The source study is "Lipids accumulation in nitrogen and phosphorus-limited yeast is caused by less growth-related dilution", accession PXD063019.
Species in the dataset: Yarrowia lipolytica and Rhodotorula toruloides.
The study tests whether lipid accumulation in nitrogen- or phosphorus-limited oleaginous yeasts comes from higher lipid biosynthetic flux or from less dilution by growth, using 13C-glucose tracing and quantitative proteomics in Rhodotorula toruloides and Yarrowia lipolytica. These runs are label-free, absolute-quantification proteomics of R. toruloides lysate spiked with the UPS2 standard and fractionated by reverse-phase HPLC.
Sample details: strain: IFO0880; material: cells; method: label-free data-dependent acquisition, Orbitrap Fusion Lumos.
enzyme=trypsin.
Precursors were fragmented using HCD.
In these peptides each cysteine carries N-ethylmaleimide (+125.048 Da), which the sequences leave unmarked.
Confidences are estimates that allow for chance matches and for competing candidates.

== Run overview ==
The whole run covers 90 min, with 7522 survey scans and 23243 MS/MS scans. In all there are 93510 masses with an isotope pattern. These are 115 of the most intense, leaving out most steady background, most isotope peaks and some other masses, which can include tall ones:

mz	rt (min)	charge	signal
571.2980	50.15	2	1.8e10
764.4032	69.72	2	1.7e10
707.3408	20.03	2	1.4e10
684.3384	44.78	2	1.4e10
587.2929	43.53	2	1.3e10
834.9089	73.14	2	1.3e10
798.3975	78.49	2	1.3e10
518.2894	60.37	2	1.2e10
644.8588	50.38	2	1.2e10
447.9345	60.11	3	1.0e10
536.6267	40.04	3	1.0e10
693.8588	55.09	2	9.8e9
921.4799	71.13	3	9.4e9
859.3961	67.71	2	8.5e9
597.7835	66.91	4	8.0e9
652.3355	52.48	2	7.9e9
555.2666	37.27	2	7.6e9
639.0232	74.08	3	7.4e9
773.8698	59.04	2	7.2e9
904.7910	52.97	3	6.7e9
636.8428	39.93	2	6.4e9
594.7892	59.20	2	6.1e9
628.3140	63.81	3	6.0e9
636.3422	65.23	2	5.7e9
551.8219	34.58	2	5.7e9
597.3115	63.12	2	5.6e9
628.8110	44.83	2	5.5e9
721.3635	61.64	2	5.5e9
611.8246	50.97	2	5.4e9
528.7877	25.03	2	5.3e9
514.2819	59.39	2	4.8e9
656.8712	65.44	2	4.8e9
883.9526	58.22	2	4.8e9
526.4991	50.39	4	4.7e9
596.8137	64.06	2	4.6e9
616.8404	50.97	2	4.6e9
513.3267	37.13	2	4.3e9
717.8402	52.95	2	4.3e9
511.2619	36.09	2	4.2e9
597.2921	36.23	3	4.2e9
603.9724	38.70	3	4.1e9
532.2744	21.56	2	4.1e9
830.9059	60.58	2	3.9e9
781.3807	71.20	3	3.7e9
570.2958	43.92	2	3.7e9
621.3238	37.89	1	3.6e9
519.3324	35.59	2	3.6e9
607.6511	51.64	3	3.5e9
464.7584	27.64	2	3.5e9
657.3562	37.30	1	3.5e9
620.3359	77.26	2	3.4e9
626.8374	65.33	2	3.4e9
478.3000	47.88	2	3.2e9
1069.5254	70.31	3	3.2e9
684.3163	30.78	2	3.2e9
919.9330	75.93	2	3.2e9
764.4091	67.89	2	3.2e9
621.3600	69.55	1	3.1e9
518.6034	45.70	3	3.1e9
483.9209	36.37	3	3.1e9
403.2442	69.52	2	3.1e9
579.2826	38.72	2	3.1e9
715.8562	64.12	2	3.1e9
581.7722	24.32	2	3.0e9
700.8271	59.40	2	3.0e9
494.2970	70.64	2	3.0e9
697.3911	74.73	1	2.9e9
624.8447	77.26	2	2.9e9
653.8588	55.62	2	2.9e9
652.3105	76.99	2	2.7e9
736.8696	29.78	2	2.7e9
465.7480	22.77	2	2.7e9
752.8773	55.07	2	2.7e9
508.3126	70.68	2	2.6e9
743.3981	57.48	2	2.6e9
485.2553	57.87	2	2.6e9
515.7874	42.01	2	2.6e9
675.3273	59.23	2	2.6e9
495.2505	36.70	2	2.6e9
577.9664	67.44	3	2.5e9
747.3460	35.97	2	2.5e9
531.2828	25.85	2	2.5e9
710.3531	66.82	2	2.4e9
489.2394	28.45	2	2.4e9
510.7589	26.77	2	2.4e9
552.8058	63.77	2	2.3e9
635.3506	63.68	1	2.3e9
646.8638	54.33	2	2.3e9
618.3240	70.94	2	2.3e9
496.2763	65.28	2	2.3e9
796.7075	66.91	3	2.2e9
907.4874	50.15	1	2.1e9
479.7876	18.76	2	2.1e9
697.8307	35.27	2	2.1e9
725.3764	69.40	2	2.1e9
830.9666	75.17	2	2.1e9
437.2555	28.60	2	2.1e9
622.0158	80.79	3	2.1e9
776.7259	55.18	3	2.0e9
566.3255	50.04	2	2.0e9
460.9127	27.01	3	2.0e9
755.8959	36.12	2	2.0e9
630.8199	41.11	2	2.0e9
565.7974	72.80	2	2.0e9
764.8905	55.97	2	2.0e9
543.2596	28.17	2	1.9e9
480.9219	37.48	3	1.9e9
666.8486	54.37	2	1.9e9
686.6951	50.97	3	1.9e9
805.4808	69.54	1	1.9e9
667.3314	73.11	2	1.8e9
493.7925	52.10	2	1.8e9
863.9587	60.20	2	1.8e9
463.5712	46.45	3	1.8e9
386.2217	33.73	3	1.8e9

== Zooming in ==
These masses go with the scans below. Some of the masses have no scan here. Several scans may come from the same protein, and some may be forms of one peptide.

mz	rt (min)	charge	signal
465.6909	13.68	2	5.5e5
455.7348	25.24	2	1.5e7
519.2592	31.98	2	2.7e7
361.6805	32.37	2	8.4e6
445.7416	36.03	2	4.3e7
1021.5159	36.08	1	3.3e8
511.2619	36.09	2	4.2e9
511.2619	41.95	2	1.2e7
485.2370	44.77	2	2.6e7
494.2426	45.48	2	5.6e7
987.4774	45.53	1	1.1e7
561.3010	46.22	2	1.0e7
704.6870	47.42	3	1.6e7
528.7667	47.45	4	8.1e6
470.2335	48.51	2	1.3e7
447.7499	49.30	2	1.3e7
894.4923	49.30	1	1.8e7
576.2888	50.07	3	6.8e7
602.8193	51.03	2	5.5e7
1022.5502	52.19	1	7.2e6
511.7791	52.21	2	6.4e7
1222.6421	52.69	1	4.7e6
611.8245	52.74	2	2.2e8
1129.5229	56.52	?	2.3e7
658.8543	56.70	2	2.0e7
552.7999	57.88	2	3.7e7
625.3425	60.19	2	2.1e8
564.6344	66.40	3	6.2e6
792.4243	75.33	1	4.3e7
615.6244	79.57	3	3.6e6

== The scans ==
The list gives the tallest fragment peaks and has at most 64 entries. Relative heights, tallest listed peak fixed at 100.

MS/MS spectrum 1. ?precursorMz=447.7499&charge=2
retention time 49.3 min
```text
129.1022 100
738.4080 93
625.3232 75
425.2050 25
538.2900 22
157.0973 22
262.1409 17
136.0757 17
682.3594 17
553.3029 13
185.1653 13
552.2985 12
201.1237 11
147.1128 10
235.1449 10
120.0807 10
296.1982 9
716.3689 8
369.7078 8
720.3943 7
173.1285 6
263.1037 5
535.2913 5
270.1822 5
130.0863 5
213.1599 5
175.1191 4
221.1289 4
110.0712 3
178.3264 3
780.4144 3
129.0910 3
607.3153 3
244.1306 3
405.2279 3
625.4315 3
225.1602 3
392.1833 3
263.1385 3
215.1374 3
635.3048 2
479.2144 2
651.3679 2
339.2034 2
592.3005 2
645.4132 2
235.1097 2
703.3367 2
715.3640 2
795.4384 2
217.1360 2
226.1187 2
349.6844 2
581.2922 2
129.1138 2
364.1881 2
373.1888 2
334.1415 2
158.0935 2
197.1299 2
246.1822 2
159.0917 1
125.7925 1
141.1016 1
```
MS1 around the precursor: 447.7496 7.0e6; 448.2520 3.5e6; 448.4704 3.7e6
Annotated peaks: 129.1022 a2+, 130.0863 y1-NH3+, 136.0757 immonium Y, 147.1128 y1+, 157.0973 b2+, 173.1285 LS-CO internal, 185.1653 VL-CO internal, 201.1237 LS internal, 213.1599 VL internal, 244.1306 y2-H2O+, 262.1409 y2+, 270.1822 b3+, 339.2034 b4-H2O+, 364.1881 SLY internal, 369.7078 y6++, 392.1833 LYD internal, 425.2050 y3+, 479.2144 SLYD internal, 538.2900 y4+, 607.3153 y5-H2O+, 625.3232 y5+, 720.3943 y6-H2O+, 738.4080 y6+
Possible sequences:
- GVLSLYDK, probability 99%
Protein: ADP/ATP translocase (Rt10032_c19g6129, A0A511KP11)

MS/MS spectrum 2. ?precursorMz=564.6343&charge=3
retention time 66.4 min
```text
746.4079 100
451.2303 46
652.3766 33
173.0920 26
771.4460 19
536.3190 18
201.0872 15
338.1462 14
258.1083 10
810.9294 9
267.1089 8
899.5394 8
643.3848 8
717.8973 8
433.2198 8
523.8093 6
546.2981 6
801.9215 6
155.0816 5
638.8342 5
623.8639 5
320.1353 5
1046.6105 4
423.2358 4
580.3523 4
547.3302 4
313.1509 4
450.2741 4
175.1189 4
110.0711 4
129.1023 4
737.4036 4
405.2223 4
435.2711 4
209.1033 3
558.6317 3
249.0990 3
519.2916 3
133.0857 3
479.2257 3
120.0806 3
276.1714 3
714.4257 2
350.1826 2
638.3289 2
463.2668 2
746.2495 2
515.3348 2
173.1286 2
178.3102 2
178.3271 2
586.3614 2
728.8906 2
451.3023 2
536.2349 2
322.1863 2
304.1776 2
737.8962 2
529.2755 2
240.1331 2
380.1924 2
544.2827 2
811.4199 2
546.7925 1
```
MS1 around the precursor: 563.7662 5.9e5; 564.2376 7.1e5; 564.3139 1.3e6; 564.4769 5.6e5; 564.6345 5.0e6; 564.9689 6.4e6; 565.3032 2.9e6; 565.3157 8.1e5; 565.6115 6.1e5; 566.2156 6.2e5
Annotated peaks: 120.0806 immonium F, 173.0920 a2+, 175.1189 y1+, 201.0872 b2+, 258.1083 b3+, 276.1714 FK internal, 450.2741 y9++, 515.3348 y4+, 523.8093 y10++, 558.6317 prec-H2O+++, 580.3523 y11++, 586.3614 y5+, 623.8639 y12++, 643.3848 y6+, 652.3766 y13++, 714.4257 y7+, 717.8973 y14++, 737.4036 y15-H2O++, 737.8962 y15-NH3++, 746.4079 y15++, 771.4460 y8+, 801.9215 y16-H2O++, 810.9294 y16++, 899.5394 y9+, 1046.6105 y10+
Possible sequences:
- AEGMGSLFKGAGANILR, probability 99%
Protein: ADP/ATP translocase (Rt10032_c19g6129, A0A511KP11)

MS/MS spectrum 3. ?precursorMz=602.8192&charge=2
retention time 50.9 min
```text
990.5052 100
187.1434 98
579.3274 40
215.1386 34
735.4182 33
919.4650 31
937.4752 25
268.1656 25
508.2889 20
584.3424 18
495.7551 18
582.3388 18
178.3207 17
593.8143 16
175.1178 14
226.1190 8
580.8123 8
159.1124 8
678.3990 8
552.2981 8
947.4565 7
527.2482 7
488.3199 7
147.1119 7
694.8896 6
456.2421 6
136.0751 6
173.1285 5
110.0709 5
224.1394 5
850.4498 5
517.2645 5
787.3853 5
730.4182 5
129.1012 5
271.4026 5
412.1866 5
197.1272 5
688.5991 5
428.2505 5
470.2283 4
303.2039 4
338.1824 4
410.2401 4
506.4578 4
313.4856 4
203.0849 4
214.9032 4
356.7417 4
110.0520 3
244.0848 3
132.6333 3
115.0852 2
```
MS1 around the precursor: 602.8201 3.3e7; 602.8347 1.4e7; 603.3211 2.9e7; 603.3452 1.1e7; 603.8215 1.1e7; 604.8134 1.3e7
Annotated peaks: 136.0751 immonium Y, 175.1178 y1+, 187.1434 a2+, 197.1272 b2-H2O+, 215.1386 b2+, 268.1656 b3-H2O+, 338.1824 y2+, 470.2283 b5+, 495.7551 y10++, 508.2889 y4+, 527.2482 b6+, 552.2981 y11++, 579.3274 y5+, 593.8143 prec-H2O++, 678.3990 y6+, 735.4182 y7+, 850.4498 y8+, 919.4650 y9+, 990.5052 y10+
Possible sequences:
- TLAS[Dehydrated]DGVAGLYR, probability 65%
Protein: ADP/ATP translocase (Rt10032_c19g6129, A0A511KP11), if the peptide is right

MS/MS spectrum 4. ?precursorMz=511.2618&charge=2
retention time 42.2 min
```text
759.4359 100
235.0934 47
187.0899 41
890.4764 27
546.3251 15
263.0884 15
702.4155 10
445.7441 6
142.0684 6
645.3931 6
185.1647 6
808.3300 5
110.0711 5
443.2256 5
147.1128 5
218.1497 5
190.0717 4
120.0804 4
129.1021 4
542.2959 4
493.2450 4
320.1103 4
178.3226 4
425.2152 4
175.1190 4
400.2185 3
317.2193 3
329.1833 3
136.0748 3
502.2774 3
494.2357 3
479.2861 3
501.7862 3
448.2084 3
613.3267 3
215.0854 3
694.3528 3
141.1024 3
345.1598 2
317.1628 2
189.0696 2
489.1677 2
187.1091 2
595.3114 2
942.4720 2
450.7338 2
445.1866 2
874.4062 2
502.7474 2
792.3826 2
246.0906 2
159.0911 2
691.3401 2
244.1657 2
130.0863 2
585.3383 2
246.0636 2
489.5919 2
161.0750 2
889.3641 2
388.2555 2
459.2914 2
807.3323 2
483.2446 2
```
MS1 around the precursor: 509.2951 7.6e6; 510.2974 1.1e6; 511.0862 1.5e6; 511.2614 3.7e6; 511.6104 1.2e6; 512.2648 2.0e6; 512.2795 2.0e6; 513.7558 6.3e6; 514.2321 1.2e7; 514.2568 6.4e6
Annotated peaks: 129.1021 y1-H2O+, 130.0863 y1-NH3+, 147.1128 y1+, 161.0750 MG-CO internal, 187.1091 VS internal, 189.0696 MG internal, 218.1497 y2+, 235.0934 a2+, 246.0906 MGG internal, 263.0884 b2+, 317.2193 y3+, 320.1103 b3+, 329.1833 VSAA internal, 345.1598 MGGV internal, 388.2555 y4+, 445.7441 y10++, 459.2914 y5+, 502.7474 prec-NH3++, 546.3251 y6+, 645.3931 y7+, 702.4155 y8+, 759.4359 y9+, 890.4764 y10+
Possible sequences:
- MMGGVSAAVAK, probability 99%
Protein: ADP/ATP translocase (Rt10032_c19g6129, A0A511KP11)

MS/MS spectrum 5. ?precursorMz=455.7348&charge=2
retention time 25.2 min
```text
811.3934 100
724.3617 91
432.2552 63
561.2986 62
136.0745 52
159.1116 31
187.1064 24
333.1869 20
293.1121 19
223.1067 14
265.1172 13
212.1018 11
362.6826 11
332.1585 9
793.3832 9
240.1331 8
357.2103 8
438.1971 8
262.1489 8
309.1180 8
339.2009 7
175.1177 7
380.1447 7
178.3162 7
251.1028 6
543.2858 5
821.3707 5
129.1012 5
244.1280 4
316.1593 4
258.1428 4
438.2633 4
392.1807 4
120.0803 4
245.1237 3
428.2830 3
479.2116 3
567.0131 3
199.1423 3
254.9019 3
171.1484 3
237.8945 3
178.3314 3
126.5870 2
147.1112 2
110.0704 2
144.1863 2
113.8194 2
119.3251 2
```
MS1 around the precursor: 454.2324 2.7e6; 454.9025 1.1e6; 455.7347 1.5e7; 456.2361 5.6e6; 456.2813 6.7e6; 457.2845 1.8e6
Annotated peaks: 136.0745 immonium Y, 159.1116 a2+, 175.1177 y1+, 187.1064 b2+, 223.1067 SY-CO internal, 240.1331 VAS-H2O internal, 245.1237 y2-NH3+, 251.1028 SY internal, 258.1428 VAS internal, 262.1489 y2+, 265.1172 YE-CO internal, 293.1121 YE internal, 316.1593 y3-NH3+, 332.1585 b3-H2O+, 333.1869 y3+, 362.6826 y6++, 380.1447 SYE internal, 392.1807 YEV internal, 432.2552 y4+, 479.2116 b4+, 543.2858 y5-H2O+, 561.2986 y5+, 724.3617 y6+, 793.3832 y7-H2O+, 811.3934 y7+
Possible sequences:
- VSYEVASR, probability 99%
Protein: Exocyst complex component Sec8 (FGENESH: predicted gene_5.534, A0A0K3CDX6)

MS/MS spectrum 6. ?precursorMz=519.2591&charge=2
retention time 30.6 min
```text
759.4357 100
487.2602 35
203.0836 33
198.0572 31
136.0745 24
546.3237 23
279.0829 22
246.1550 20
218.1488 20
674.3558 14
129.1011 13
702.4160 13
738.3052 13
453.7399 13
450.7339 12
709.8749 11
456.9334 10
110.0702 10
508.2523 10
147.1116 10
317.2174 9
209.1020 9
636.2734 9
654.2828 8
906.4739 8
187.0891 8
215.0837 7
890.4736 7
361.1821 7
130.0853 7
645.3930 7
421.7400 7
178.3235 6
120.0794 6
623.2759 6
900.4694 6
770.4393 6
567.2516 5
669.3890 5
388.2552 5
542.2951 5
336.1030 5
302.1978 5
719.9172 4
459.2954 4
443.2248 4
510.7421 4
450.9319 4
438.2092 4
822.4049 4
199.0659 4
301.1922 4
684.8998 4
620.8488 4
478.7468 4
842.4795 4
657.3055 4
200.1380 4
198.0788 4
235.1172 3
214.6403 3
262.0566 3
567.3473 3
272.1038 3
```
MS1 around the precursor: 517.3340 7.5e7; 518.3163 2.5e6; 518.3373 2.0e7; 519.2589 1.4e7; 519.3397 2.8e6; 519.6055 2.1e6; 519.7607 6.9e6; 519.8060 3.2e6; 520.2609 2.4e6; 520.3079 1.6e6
Compared with scan 4, the neutral mass is about 15.99 Da heavier. Shared peaks include that scan's y2+, y3+, y4+, y5+, y6+, y7+, y8+ and y9+. Moved by the same mass, divided by the ion's charge: that scan's b2+ to 279.0829, b3+ to 336.1030, y10+ to 906.4739, y10++ to 453.7399.
Annotated peaks: 129.1011 y1-H2O+, 130.0853 y1-NH3+, 147.1116 y1+, 200.1380 y2-H2O+, 215.0837 b2-CH4SO+, 218.1488 y2+, 272.1038 b3-CH4SO+, 279.0829 b2+, 317.2174 y3+, 336.1030 b3+, 388.2552 y4+, 421.7400 y10-CH4SO++, 453.7399 y10++, 459.2954 y5+, 487.2602 prec-CH4SO++, 510.7421 prec-NH3++, 546.3237 y6+, 645.3930 y7+, 657.3055 b8-CH4SO+, 702.4160 y8+, 759.4357 y9+, 906.4739 y10+
Possible sequences:
- MM[Oxidation]GGVSAAVAK, probability 85%
- M[Oxidation]MGGVSAAVAK, probability 10%
The peaks do not settle the modification site.
Protein: ADP/ATP translocase (Rt10032_c19g6129, A0A511KP11)

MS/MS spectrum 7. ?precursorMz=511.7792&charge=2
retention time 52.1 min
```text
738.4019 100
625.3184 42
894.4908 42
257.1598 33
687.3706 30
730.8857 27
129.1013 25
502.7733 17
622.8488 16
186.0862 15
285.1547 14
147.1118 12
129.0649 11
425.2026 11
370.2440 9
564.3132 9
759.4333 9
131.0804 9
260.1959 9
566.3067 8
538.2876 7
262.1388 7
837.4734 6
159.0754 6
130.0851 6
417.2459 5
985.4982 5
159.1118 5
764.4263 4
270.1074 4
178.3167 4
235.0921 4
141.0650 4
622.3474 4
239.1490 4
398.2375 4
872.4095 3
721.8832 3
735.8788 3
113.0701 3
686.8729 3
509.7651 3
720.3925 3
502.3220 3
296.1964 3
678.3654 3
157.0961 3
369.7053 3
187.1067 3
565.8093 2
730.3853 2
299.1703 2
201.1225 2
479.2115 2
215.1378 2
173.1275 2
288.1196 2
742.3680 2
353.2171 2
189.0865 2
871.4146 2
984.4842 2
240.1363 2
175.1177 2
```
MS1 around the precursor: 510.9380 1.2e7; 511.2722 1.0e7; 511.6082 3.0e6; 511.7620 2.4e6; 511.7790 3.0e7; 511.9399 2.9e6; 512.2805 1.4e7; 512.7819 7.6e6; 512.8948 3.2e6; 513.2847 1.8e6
Compared with scan 1, the neutral mass is about 128.06 Da heavier. Shared peaks include scan 1's y1+, y2+, y3+, y4+, y5+, y6+ and y6++. Shifted by that mass: that scan's b2+ to 285.1547 (b4+ here), b3+ to 398.2375 (b5+ here).
Annotated peaks: 129.0649 b2+, 129.1013 y1-H2O+, 130.0851 y1-NH3+, 147.1118 y1+, 157.0961 GV internal, 173.1275 LS-CO internal, 186.0862 b3+, 201.1225 LS internal, 257.1598 a4+, 262.1388 y2+, 285.1547 b4+, 369.7053 y6++, 370.2440 a5+, 398.2375 b5+, 425.2026 y3+, 479.2115 SLYD internal, 502.7733 prec-H2O++, 538.2876 y4+, 625.3184 y5+, 720.3925 y6-H2O+, 738.4019 y6+, 837.4734 y7+, 894.4908 y8+
Possible sequences:
- GAGVLSLYDK, probability 99%
Protein: ADP/ATP translocase (Rt10032_c19g6129, A0A511KP11)

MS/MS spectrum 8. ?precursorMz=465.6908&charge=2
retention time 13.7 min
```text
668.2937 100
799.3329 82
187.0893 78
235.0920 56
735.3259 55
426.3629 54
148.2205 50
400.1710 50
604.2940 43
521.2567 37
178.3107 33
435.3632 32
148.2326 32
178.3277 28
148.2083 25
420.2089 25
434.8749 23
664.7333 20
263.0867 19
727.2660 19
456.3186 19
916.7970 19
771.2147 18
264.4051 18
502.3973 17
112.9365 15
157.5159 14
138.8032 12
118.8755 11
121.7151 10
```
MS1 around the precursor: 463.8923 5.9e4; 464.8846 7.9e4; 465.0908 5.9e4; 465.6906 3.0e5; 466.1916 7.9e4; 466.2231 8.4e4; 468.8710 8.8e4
Annotated peaks: 235.0920 a2+, 263.0867 b2+, 400.1710 y7++, 420.2089 y4+, 521.2567 y5+, 604.2940 y6-CH4SO+, 668.2937 y6+, 799.3329 y7+
Possible sequences:
- MMM[Oxidation]TSGEK, probability 95%
Protein: ADP/ATP translocase (Rt10032_c19g6129, A0A511KP11)

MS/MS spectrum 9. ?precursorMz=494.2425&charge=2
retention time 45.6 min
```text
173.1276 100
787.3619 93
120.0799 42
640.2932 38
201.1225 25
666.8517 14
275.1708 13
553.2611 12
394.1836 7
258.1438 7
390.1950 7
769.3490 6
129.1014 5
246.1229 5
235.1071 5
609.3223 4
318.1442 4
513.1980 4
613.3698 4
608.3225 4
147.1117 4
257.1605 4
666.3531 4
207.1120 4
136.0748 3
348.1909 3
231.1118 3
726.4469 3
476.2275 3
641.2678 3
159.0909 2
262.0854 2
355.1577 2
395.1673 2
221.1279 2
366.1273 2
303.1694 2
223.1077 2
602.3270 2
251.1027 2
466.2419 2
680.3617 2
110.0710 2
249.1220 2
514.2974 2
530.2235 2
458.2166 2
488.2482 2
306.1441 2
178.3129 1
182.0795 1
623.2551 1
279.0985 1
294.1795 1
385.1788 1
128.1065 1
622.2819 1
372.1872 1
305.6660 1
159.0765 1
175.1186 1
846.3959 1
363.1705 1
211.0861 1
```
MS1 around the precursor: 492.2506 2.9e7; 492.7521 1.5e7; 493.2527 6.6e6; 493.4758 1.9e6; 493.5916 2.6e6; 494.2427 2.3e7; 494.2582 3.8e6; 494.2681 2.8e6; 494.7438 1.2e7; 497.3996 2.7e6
Annotated peaks: 120.0799 immonium F, 129.1014 y1-H2O+, 136.0748 immonium Y, 147.1117 y1+, 173.1276 a2+, 201.1225 b2+, 207.1120 FS-CO internal, 223.1077 SY-CO internal, 235.1071 FS internal, 251.1027 SY internal, 257.1605 y2-H2O+, 258.1438 y2-NH3+, 275.1708 y2+, 279.0985 YD internal, 348.1909 b3+, 366.1273 SYD internal, 372.1872 y3-H2O+, 385.1788 y6-H2O++, 390.1950 y3+, 394.1836 y6++, 513.1980 FSYD internal, 553.2611 y4+, 622.2819 y5-H2O+, 640.2932 y5+, 769.3490 y6-H2O+, 787.3619 y6+
Possible sequences:
- SLFSYDQK, probability 99%
Protein: ADP/ATP translocase (Rt10032_c19g6129, A0A511KP11)

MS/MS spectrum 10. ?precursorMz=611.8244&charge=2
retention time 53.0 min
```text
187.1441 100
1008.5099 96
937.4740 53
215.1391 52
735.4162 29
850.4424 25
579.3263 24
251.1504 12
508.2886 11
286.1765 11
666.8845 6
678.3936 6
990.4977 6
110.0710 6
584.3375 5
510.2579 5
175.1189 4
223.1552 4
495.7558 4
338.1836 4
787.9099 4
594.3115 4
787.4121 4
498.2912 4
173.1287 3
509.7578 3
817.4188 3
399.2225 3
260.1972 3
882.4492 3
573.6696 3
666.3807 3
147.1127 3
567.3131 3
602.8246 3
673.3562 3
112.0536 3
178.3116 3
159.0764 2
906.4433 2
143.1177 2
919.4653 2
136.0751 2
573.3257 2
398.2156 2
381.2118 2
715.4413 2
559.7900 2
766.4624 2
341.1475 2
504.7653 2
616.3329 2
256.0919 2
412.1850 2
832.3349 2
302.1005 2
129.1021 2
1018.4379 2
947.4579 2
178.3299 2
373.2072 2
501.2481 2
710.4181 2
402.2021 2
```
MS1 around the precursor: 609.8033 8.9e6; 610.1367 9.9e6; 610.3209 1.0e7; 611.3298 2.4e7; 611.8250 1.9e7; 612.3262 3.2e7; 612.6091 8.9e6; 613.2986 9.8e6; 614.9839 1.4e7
Annotated peaks: 136.0751 immonium Y, 159.0764 AS internal, 175.1189 y1+, 187.1441 a2+, 215.1391 b2+, 286.1765 b3+, 338.1836 y2+, 373.2072 b4+, 495.7558 y10-H2O++, 508.2886 y4+, 579.3263 y5+, 602.8246 prec-H2O++, 678.3936 y6+, 735.4162 y7+, 850.4424 y8+, 919.4653 y9-H2O+, 937.4740 y9+, 990.4977 y10-H2O+, 1008.5099 y10+
Possible sequences:
- TLASDGVAGLYR, probability 99%
Protein: ADP/ATP translocase (Rt10032_c19g6129, A0A511KP11)

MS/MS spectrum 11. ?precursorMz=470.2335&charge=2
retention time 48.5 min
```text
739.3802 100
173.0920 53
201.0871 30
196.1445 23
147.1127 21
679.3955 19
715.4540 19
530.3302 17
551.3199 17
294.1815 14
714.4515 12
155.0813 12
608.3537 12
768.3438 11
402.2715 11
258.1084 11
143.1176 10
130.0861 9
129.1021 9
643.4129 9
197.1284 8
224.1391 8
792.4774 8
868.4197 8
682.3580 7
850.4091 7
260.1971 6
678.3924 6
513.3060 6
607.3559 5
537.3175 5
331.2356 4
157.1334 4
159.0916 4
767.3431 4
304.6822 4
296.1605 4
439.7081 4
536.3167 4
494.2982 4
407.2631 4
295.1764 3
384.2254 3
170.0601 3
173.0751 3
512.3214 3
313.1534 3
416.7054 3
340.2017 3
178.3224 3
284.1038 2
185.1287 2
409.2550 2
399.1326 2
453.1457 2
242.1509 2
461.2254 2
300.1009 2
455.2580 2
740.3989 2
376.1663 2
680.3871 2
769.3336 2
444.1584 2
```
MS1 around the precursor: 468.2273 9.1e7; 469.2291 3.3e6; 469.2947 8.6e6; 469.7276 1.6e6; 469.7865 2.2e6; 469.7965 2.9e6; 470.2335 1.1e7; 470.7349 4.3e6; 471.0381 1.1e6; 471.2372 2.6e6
Compared with scan 2, this peptide measures about 752.43 Da lighter. The peaks in common include that scan's b2+ and b3+. Shifted by that mass: scan 2's y9+ to 147.1127 (y1+ here), y10+ to 294.1815 (y2+ here).
Annotated peaks: 129.1021 y1-H2O+, 130.0861 y1-NH3+, 147.1127 y1+, 173.0920 a2+, 201.0871 b2+, 258.1084 b3+, 294.1815 y2+, 407.2631 y3+, 461.2254 prec-H2O++, 494.2982 y4+, 551.3199 y5+, 682.3580 y6+, 739.3802 y7+, 850.4091 y8-H2O+, 868.4197 y8+
Possible sequences:
- AEGMGSLFK, probability 99%
Protein: ADP/ATP translocase (Rt10032_c19g6129, A0A511KP11)

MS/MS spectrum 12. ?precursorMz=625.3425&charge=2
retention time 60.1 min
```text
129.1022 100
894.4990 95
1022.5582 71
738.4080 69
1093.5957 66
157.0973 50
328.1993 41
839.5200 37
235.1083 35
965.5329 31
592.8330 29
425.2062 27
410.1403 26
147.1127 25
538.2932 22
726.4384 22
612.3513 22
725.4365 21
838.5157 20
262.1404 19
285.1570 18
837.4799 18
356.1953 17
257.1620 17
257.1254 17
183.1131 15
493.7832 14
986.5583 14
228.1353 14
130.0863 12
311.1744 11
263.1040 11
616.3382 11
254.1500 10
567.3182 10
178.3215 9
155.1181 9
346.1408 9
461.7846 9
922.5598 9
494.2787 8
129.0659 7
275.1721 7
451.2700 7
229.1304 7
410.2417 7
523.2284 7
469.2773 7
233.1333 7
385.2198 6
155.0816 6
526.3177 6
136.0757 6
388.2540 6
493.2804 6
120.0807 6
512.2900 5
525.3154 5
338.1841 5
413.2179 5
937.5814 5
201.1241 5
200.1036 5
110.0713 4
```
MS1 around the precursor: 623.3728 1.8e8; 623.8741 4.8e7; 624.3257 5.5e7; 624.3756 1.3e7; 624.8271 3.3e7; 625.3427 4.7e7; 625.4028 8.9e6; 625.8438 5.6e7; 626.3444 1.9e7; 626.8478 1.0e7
Against scan 7, this peptide measures about 227.13 Da heavier. Shared peaks include that scan's y1+, y2+, y3+, y4+, y6+, y7+ and y8+. Shifted by that mass: scan 7's b2+ to 356.1953 (b5+ here), b3+ to 413.2179 (b6+ here), b4+ to 512.2900 (b7+ here).
Annotated peaks: 129.0659 AG internal, 129.1022 a2+, 130.0863 y1-NH3+, 136.0757 immonium Y, 147.1127 y1+, 157.0973 b2+, 183.1131 LS-H2O internal, 200.1036 AGA internal, 201.1241 LS internal, 228.1353 b3+, 257.1254 AGAG internal, 257.1620 a4+, 262.1404 y2+, 285.1570 b4+, 328.1993 a5+, 338.1841 b5-H2O+, 356.1953 b5+, 385.2198 a6+, 410.2417 y7-H2O++, 413.2179 b6+, 425.2062 y3+, 494.2787 b7-H2O+, 512.2900 b7+, 538.2932 y4+, 616.3382 prec-H2O++, 738.4080 y6+, 837.4799 y7+, 894.4990 y8+, 965.5329 y9+, 1022.5582 y10+, 1093.5957 y11+
Possible sequences:
- GVAGAGVLSLYDK, probability 99%
Protein: ADP/ATP translocase (Rt10032_c19g6129, A0A511KP11)
Probably co-isolated: DFM[Oxidation]LLSHLQK/2 at m/z 624.33, with 263.1040 b2+, 275.1721 y2+, 410.1403 b3+, 523.2284 b4+, 525.3154 y4+, 612.3513 y5+, 725.4365 y6+, 838.5157 y7+

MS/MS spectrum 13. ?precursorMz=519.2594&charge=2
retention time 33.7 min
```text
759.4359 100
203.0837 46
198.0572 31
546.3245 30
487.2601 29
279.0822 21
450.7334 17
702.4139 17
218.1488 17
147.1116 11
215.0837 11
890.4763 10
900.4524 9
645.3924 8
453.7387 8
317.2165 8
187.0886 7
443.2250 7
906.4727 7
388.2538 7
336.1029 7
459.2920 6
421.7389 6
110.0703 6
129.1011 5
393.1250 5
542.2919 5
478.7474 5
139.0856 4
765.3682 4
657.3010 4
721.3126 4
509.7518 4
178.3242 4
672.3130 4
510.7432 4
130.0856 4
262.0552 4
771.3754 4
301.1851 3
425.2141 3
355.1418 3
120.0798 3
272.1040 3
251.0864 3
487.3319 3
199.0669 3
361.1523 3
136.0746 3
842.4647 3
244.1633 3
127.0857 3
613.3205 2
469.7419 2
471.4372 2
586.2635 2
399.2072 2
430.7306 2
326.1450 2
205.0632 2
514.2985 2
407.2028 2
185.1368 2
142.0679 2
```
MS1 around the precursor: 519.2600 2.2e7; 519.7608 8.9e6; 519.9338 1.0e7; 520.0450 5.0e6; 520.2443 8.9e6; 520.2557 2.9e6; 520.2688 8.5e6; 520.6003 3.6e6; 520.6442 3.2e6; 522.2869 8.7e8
The same precursor as scan 6, but 3 min later. Recurring here: that scan's y4+, y5+, y6+, y7+, y8+, y9+, y10+ and y10++.
Annotated peaks: 129.1011 y1-H2O+, 130.0856 y1-NH3+, 147.1116 y1+, 205.0632 M[Oxidation]G internal, 215.0837 b2-CH4SO+, 218.1488 y2+, 251.0864 a2+, 272.1040 b3-CH4SO+, 279.0822 b2+, 317.2165 y3+, 336.1029 b3+, 361.1523 M[Oxidation]GGV internal, 388.2538 y4+, 393.1250 b4+, 421.7389 y10-CH4SO++, 453.7387 y10++, 459.2920 y5+, 487.2601 prec-CH4SO++, 510.7432 prec-NH3++, 546.3245 y6+, 586.2635 b7-CH4SO+, 645.3924 y7+, 657.3010 b8-CH4SO+, 702.4139 y8+, 759.4359 y9+, 906.4727 y10+
Possible sequences:
- MM[Oxidation]GGVSAAVAK, probability 85%
- M[Oxidation]MGGVSAAVAK, probability 10%
The peaks do not settle the modification site.
Protein: ADP/ATP translocase (Rt10032_c19g6129, A0A511KP11)

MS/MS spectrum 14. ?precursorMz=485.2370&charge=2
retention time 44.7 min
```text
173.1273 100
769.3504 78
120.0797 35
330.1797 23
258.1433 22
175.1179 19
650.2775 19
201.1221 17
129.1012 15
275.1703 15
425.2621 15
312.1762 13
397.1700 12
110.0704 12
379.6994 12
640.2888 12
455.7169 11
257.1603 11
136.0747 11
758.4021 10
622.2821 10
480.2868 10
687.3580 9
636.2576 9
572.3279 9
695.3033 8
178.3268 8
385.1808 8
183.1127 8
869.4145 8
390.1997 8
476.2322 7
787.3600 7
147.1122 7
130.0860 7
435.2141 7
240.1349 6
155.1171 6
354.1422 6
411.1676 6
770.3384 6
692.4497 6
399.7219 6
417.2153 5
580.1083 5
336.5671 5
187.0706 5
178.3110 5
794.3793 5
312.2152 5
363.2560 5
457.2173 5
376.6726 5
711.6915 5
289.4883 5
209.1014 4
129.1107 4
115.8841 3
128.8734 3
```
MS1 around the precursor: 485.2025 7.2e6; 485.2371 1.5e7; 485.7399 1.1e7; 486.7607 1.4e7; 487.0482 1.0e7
Compared with scan 9, the neutral mass is about 18.01 Da lighter. Recurring here: that scan's b2+, y1+, y2+ and y3+. Shifted by that mass, divided by the ion's charge: that scan's y5+ to 622.2821, y6+ to 769.3504, y6++ to 385.1808.
Annotated peaks: 120.0797 immonium F, 129.1012 y1-H2O+, 130.0860 y1-NH3+, 136.0747 immonium Y, 147.1122 y1+, 173.1273 a2+, 183.1127 b2-H2O+, 201.1221 b2+, 257.1603 y2-H2O+, 258.1433 y2-NH3+, 275.1703 y2+, 330.1797 b3-H2O+, 376.6726 y6-NH3++, 385.1808 y6++, 390.1997 y3+, 417.2153 b4+, 476.2322 prec-H2O++, 622.2821 y5+, 695.3033 b6+, 769.3504 y6+
Possible sequences:
- SLFS[Dehydrated]YDQK, probability 55%
- SLFSYD[Dehydrated]QK, probability 15%
- S[Dehydrated]LFSYDQK, probability 5%
The peaks do not settle the modification site.
Protein: ADP/ATP translocase (Rt10032_c19g6129, A0A511KP11), if the peptide is right

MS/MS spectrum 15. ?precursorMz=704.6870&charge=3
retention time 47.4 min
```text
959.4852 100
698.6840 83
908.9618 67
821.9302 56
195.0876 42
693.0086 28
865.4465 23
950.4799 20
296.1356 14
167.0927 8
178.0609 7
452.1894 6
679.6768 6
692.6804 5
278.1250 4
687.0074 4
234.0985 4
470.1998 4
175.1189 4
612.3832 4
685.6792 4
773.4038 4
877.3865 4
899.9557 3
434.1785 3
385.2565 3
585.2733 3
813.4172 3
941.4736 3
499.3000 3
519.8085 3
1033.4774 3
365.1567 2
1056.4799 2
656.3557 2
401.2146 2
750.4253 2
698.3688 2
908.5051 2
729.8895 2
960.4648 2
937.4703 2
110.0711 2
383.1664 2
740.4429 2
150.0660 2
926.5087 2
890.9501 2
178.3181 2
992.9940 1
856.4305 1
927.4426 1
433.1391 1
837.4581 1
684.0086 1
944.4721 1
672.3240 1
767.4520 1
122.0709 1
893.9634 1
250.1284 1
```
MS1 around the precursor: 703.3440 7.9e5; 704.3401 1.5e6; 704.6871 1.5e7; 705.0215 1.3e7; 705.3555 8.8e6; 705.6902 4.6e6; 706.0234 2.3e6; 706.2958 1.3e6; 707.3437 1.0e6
Annotated peaks: 110.0711 immonium H, 167.0927 a2+, 175.1189 y1+, 195.0876 b2+, 278.1250 b3-H2O+, 296.1356 b3+, 365.1567 b4-H2O+, 383.1664 b4+, 401.2146 y3+, 452.1894 b5-H2O+, 470.1998 b5+, 519.8085 y9++, 656.3557 y12++, 685.6792 y19+++, 698.6840 prec-H2O+++, 729.8895 y13++, 750.4253 y6-NH3+, 767.4520 y6+, 773.4038 y14++, 813.4172 y15-NH3++, 821.9302 y15++, 837.4581 y7-NH3+, 856.4305 b17++, 865.4465 y16++, 899.9557 y17-H2O++, 908.9618 y17++, 950.4799 y18-H2O++, 959.4852 y18++, 960.4648 b19-H2O++
Possible sequences:
- GHTSSPSFGSELASPIRPER, probability 99%
Protein: Exocyst complex component Sec8 (FGENESH: predicted gene_5.534, A0A0K3CDX6)

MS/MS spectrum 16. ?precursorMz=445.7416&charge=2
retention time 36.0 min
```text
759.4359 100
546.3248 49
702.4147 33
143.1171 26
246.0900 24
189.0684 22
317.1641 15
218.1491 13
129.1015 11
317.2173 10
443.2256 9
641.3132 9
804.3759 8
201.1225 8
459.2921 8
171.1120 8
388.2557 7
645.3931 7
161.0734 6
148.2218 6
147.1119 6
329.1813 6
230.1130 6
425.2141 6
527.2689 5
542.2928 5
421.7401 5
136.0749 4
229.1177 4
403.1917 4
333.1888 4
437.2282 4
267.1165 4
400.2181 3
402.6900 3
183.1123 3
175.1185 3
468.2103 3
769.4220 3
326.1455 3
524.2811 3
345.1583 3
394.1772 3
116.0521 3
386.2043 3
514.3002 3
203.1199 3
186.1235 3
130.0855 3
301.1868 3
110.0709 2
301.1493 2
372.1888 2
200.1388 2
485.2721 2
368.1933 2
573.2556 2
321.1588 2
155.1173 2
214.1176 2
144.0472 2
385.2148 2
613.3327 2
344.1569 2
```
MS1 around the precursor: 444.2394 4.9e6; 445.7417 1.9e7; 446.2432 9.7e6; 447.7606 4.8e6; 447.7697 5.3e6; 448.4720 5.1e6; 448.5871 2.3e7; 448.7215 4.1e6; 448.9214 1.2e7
Against scan 4, the neutral mass is about 131.04 Da lighter. Shared peaks include scan 4's y2+, y3+, y4+, y5+, y6+, y7+, y8+ and y9+. Moved by the same mass: that scan's b3+ to 189.0684 (b2+ here).
Annotated peaks: 129.1015 y1-H2O+, 130.0855 y1-NH3+, 143.1171 AV-CO internal, 147.1119 y1+, 161.0734 a2+, 171.1120 AV internal, 189.0684 b2+, 200.1388 y2-H2O+, 201.1225 y2-NH3+, 214.1176 GGV internal, 218.1491 y2+, 230.1130 SAA internal, 246.0900 b3+, 301.1493 GGVS internal, 317.1641 a4+, 317.2173 y3+, 329.1813 VSAA internal, 345.1583 b4+, 388.2557 y4+, 437.2282 prec-NH3++, 459.2921 y5+, 546.3248 y6+, 645.3931 y7+, 702.4147 y8+, 759.4359 y9+
Possible sequences:
- MGGVSAAVAK, probability 99%
Protein: ADP/ATP translocase (Rt10032_c19g6129, A0A511KP11)

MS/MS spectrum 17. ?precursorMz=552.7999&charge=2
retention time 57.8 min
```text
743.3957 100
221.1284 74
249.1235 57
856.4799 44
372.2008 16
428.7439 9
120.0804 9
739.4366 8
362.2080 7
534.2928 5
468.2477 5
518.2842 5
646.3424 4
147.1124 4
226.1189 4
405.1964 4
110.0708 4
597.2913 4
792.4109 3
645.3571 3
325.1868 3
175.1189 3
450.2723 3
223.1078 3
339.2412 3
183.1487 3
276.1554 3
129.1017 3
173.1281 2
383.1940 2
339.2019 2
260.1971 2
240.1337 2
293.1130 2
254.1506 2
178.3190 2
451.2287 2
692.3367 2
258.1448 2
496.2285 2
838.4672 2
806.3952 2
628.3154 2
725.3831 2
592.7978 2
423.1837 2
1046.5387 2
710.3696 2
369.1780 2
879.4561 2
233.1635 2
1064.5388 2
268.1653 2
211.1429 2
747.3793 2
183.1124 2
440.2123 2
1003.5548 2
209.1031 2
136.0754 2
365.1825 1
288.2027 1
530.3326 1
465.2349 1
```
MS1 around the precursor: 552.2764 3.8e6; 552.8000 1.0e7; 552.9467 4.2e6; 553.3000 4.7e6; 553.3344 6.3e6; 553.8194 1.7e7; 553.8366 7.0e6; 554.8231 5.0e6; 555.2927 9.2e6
Annotated peaks: 120.0804 immonium F, 129.1017 y1-H2O+, 147.1124 y1+, 183.1487 LP-CO internal, 211.1429 LP internal, 221.1284 a2+, 226.1189 PQ internal, 249.1235 b2+, 258.1448 y2-H2O+, 276.1554 y2+, 339.2019 LPQ internal, 362.2080 b3+, 372.2008 y6++, 405.1964 y3+, 428.7439 y7++, 468.2477 PQLE internal, 518.2842 y4+, 597.2913 PQLEE internal, 646.3424 y5+, 725.3831 y6-H2O+, 743.3957 y6+, 838.4672 y7-H2O+, 856.4799 y7+, 1003.5548 y8+
Possible sequences:
- TFLPQLEEK, probability 99%
Protein: Exocyst complex component Sec8 (FGENESH: predicted gene_5.534, A0A0K3CDX6)

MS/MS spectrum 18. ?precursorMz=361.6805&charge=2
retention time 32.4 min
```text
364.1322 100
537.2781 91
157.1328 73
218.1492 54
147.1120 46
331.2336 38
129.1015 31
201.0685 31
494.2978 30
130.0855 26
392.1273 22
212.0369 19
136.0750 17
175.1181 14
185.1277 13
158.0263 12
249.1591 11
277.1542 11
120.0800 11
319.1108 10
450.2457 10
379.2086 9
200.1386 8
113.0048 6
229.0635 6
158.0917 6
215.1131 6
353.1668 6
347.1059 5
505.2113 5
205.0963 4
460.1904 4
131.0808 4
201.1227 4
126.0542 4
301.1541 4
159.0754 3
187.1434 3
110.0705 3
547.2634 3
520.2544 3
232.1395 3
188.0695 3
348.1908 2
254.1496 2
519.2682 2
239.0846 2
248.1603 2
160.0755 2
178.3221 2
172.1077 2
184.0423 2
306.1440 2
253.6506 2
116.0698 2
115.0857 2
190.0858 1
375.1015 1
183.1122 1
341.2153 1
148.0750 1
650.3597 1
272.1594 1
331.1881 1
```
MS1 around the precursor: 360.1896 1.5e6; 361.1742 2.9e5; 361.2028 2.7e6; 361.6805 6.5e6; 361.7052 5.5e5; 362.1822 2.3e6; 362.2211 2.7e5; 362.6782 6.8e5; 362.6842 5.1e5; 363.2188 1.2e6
Annotated peaks: nothing assigned
Possible sequences: unknown

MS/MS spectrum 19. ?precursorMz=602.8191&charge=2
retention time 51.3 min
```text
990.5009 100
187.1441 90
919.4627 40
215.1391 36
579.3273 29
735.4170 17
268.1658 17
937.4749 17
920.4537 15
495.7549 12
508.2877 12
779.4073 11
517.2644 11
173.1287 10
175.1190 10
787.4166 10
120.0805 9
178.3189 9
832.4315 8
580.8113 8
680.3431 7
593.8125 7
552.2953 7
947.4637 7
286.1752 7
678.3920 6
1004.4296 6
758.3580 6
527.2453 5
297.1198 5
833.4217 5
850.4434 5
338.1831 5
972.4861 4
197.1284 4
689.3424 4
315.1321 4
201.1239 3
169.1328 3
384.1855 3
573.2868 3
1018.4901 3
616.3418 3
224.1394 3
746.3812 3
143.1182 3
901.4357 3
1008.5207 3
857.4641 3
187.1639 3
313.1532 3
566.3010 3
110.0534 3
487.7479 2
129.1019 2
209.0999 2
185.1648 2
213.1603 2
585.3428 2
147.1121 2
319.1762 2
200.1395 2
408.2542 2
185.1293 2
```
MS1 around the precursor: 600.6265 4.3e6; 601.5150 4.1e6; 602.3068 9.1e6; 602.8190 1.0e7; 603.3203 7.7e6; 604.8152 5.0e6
Compared with scan 10, the neutral mass is about 18.01 Da lighter. Recurring here: that scan's b3+, y1+, y2+, y4+, y5+, y6+, y7+ and y8+. Shifted by that mass: scan 10's y9+ to 919.4627, y10+ to 990.5009.
Annotated peaks: 175.1190 y1+, 185.1293 LA internal, 187.1441 a2+, 197.1284 b2-H2O+, 215.1391 b2+, 268.1658 b3-H2O+, 286.1752 b3+, 338.1831 y2+, 495.7549 y10++, 508.2877 y4+, 527.2453 b6+, 552.2953 y11++, 579.3273 y5+, 593.8125 prec-H2O++, 678.3920 y6+, 735.4170 y7+, 832.4315 y8-H2O+, 833.4217 y8-NH3+, 850.4434 y8+, 919.4627 y9+, 972.4861 y10-H2O+, 990.5009 y10+
Possible sequences:
- TLAS[Dehydrated]DGVAGLYR, probability 80%
- TLASD[Dehydrated]GVAGLYR, probability 10%
The peaks do not settle the modification site.
Protein: ADP/ATP translocase (Rt10032_c19g6129, A0A511KP11)

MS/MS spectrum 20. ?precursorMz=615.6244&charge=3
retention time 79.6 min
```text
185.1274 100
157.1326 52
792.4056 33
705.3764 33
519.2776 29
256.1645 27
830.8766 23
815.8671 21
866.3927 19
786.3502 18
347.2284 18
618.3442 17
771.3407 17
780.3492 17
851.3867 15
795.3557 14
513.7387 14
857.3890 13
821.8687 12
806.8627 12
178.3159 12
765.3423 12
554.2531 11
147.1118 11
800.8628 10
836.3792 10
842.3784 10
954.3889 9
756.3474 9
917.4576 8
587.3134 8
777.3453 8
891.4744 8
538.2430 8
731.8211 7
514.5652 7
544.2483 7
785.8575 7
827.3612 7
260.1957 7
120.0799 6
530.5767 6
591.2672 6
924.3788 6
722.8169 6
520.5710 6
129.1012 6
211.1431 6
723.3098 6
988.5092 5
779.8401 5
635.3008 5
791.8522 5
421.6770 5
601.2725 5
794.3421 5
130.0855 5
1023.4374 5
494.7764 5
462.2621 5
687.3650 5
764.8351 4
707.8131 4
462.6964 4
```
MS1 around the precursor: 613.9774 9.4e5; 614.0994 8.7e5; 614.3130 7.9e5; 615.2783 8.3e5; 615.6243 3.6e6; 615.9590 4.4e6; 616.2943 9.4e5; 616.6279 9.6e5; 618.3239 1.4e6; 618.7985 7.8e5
Annotated peaks: nothing assigned
Possible sequences: unidentified

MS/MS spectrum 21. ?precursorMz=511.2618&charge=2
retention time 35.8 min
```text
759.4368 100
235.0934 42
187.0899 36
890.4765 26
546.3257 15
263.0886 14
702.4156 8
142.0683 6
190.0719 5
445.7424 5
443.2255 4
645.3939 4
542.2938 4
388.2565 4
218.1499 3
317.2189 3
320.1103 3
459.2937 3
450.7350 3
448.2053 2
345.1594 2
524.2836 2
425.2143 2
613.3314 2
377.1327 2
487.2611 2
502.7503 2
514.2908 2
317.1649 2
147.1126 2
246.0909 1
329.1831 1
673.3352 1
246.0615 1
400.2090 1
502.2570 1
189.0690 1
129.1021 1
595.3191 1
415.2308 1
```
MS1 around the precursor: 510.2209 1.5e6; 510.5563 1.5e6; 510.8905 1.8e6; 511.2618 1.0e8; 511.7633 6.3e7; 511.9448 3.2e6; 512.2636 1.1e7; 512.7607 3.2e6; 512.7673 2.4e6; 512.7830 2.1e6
Same precursor as scan 4, but 6 min earlier. Recurring here: that scan's y4+, y5+, y6+, y7+, y8+, y9+, y10+ and y10++.
Annotated peaks: 129.1021 y1-H2O+, 147.1126 y1+, 189.0690 MG internal, 218.1499 y2+, 235.0934 a2+, 246.0909 MGG internal, 263.0886 b2+, 317.2189 y3+, 320.1103 b3+, 329.1831 VSAA internal, 345.1594 MGGV internal, 377.1327 b4+, 388.2565 y4+, 445.7424 y10++, 459.2937 y5+, 502.2570 prec-H2O++, 502.7503 prec-NH3++, 546.3257 y6+, 645.3939 y7+, 702.4156 y8+, 759.4368 y9+, 890.4765 y10+
Possible sequences:
- MMGGVSAAVAK, probability 99%
Protein: ADP/ATP translocase (Rt10032_c19g6129, A0A511KP11)

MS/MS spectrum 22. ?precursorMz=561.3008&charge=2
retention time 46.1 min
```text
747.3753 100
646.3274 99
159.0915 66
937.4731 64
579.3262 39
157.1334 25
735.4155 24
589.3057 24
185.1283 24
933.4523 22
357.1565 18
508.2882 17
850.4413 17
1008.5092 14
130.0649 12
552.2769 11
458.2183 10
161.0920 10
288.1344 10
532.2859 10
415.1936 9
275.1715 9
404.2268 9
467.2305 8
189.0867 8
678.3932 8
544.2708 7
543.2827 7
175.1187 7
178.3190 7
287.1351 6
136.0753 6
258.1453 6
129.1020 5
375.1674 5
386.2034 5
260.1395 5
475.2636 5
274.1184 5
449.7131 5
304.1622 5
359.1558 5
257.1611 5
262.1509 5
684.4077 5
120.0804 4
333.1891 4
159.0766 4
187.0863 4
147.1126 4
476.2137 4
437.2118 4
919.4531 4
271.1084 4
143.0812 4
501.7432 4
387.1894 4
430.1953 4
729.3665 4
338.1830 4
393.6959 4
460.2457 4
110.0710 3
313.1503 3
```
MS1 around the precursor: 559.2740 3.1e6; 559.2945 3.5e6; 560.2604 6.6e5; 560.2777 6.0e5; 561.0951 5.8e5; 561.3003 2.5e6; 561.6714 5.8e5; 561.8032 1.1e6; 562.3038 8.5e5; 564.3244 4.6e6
Against scan 10, this peptide measures about 101.05 Da lighter. The peaks in common include that scan's y2+, y4+, y5+, y6+, y7+, y8+, y9+ and y10+. Moved by the same mass: scan 10's b3+ to 185.1283 (b2+ here).
Annotated peaks: 136.0753 immonium Y, 157.1334 a2+, 175.1187 y1+, 185.1283 b2+, 338.1830 y2+, 359.1558 SDGV internal, 387.1894 b4+, 508.2882 y4+, 543.2827 b6+, 579.3262 y5+, 678.3932 y6+, 735.4155 y7+, 850.4413 y8+, 937.4731 y9+, 1008.5092 y10+
Possible sequences:
- LASDGVAGLYR, probability 99%
Protein: ADP/ATP translocase (Rt10032_c19g6129, A0A511KP11)

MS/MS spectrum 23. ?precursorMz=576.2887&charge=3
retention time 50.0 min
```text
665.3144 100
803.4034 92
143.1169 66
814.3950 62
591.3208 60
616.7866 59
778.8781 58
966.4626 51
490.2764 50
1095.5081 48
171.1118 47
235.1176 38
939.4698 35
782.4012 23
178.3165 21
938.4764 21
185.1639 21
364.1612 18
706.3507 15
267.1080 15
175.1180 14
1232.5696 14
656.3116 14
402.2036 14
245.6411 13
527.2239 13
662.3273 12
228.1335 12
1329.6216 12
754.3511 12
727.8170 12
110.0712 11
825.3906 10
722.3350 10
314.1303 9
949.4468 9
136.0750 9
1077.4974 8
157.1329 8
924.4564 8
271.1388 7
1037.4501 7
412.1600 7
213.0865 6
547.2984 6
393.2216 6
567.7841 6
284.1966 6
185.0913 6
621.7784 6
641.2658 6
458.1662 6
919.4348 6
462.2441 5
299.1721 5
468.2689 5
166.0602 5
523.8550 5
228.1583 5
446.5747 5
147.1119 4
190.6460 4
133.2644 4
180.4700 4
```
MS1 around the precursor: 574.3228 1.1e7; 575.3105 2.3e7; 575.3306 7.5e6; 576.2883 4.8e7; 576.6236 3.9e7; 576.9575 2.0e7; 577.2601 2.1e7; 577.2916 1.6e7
Annotated peaks: 110.0712 immonium H, 136.0750 immonium Y, 143.1169 a2+, 171.1118 b2+, 175.1180 y1+, 185.0913 PD-CO internal, 213.0865 PD internal, 228.1335 LN internal, 235.1176 PH internal, 245.6411 y4++, 267.1080 HE internal, 284.1966 b3+, 299.1721 ALN internal, 364.1612 PHE internal, 393.2216 y3+, 402.2036 y7++, 462.2441 LNPH internal, 490.2764 y4+, 527.2239 PHEY internal, 591.3208 y5+, 616.7866 y10++, 656.3116 y11-H2O++, 665.3144 y11++, 706.3507 y6+, 722.3350 y12++, 778.8781 y13++, 803.4034 y7+, 814.3950 y14++, 924.4564 b8+, 949.4468 y8-NH3+, 966.4626 y8+, 1077.4974 y9-H2O+, 1095.5081 y9+, 1232.5696 y10+, 1329.6216 y11+
Possible sequences:
- VALNPHEYPDTPAFR, probability 99%
Protein: Exocyst complex component Sec8 (FGENESH: predicted gene_5.534, A0A0K3CDX6)

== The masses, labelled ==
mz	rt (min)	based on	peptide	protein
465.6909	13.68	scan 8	MMM[Oxidation]TSGEK	ADP/ATP translocase (A0A511KP11)
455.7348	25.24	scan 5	VSYEVASR	Exocyst complex component Sec8 (A0A0K3CDX6)
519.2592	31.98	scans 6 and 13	MM[Oxidation]GGVSAAVAK (site uncertain)	ADP/ATP translocase (A0A511KP11)
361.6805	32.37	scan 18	not assigned	-
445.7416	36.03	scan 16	MGGVSAAVAK	ADP/ATP translocase (A0A511KP11)
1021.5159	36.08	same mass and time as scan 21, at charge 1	MMGGVSAAVAK	ADP/ATP translocase (A0A511KP11)
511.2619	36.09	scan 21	MMGGVSAAVAK	ADP/ATP translocase (A0A511KP11)
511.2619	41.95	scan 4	MMGGVSAAVAK	ADP/ATP translocase (A0A511KP11)
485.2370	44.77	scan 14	SLFS[Dehydrated]YDQK (uncertain)	ADP/ATP translocase (A0A511KP11), if the peptide is right
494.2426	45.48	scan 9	SLFSYDQK	ADP/ATP translocase (A0A511KP11)
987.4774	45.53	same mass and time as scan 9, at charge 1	SLFSYDQK	ADP/ATP translocase (A0A511KP11)
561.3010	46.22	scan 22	LASDGVAGLYR	ADP/ATP translocase (A0A511KP11)
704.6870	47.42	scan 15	GHTSSPSFGSELASPIRPER	Exocyst complex component Sec8 (A0A0K3CDX6)
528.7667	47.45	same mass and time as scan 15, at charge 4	GHTSSPSFGSELASPIRPER	Exocyst complex component Sec8 (A0A0K3CDX6)
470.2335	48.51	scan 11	AEGMGSLFK	ADP/ATP translocase (A0A511KP11)
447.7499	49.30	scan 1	GVLSLYDK	ADP/ATP translocase (A0A511KP11)
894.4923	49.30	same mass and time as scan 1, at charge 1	GVLSLYDK	ADP/ATP translocase (A0A511KP11)
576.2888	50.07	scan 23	VALNPHEYPDTPAFR	Exocyst complex component Sec8 (A0A0K3CDX6)
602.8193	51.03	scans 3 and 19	TLAS[Dehydrated]DGVAGLYR (site uncertain)	ADP/ATP translocase (A0A511KP11)
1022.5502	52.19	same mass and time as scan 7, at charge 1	GAGVLSLYDK	ADP/ATP translocase (A0A511KP11)
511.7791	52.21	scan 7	GAGVLSLYDK	ADP/ATP translocase (A0A511KP11)
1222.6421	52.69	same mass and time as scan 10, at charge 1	TLASDGVAGLYR	ADP/ATP translocase (A0A511KP11)
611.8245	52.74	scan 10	TLASDGVAGLYR	ADP/ATP translocase (A0A511KP11)
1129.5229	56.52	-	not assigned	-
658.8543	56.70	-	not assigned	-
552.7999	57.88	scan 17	TFLPQLEEK	Exocyst complex component Sec8 (A0A0K3CDX6)
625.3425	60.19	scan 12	GVAGAGVLSLYDK	ADP/ATP translocase (A0A511KP11)
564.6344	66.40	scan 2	AEGMGSLFKGAGANILR	ADP/ATP translocase (A0A511KP11)
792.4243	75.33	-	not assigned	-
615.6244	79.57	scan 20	not assigned	-

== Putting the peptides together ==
- Scans 1, 2, 4, 6, 7, 8, 9, 10, 11, 12, 13, 16, 19, 21 and 22: 11 peptides of ADP/ATP translocase (Rt10032_c19g6129, A0A511KP11). These scans cover residues 16-26, 101-108, 170-181, 245-252 and 268-297 of its 312 residues. Scans 3 and 14 may belong here too.
- Scans 5, 15, 17 and 23: 4 peptides of Exocyst complex component Sec8 (FGENESH: predicted gene_5.534, A0A0K3CDX6). These scans cover residues 24-43, 237-251, 777-784 and 984-992 of its 1472 residues.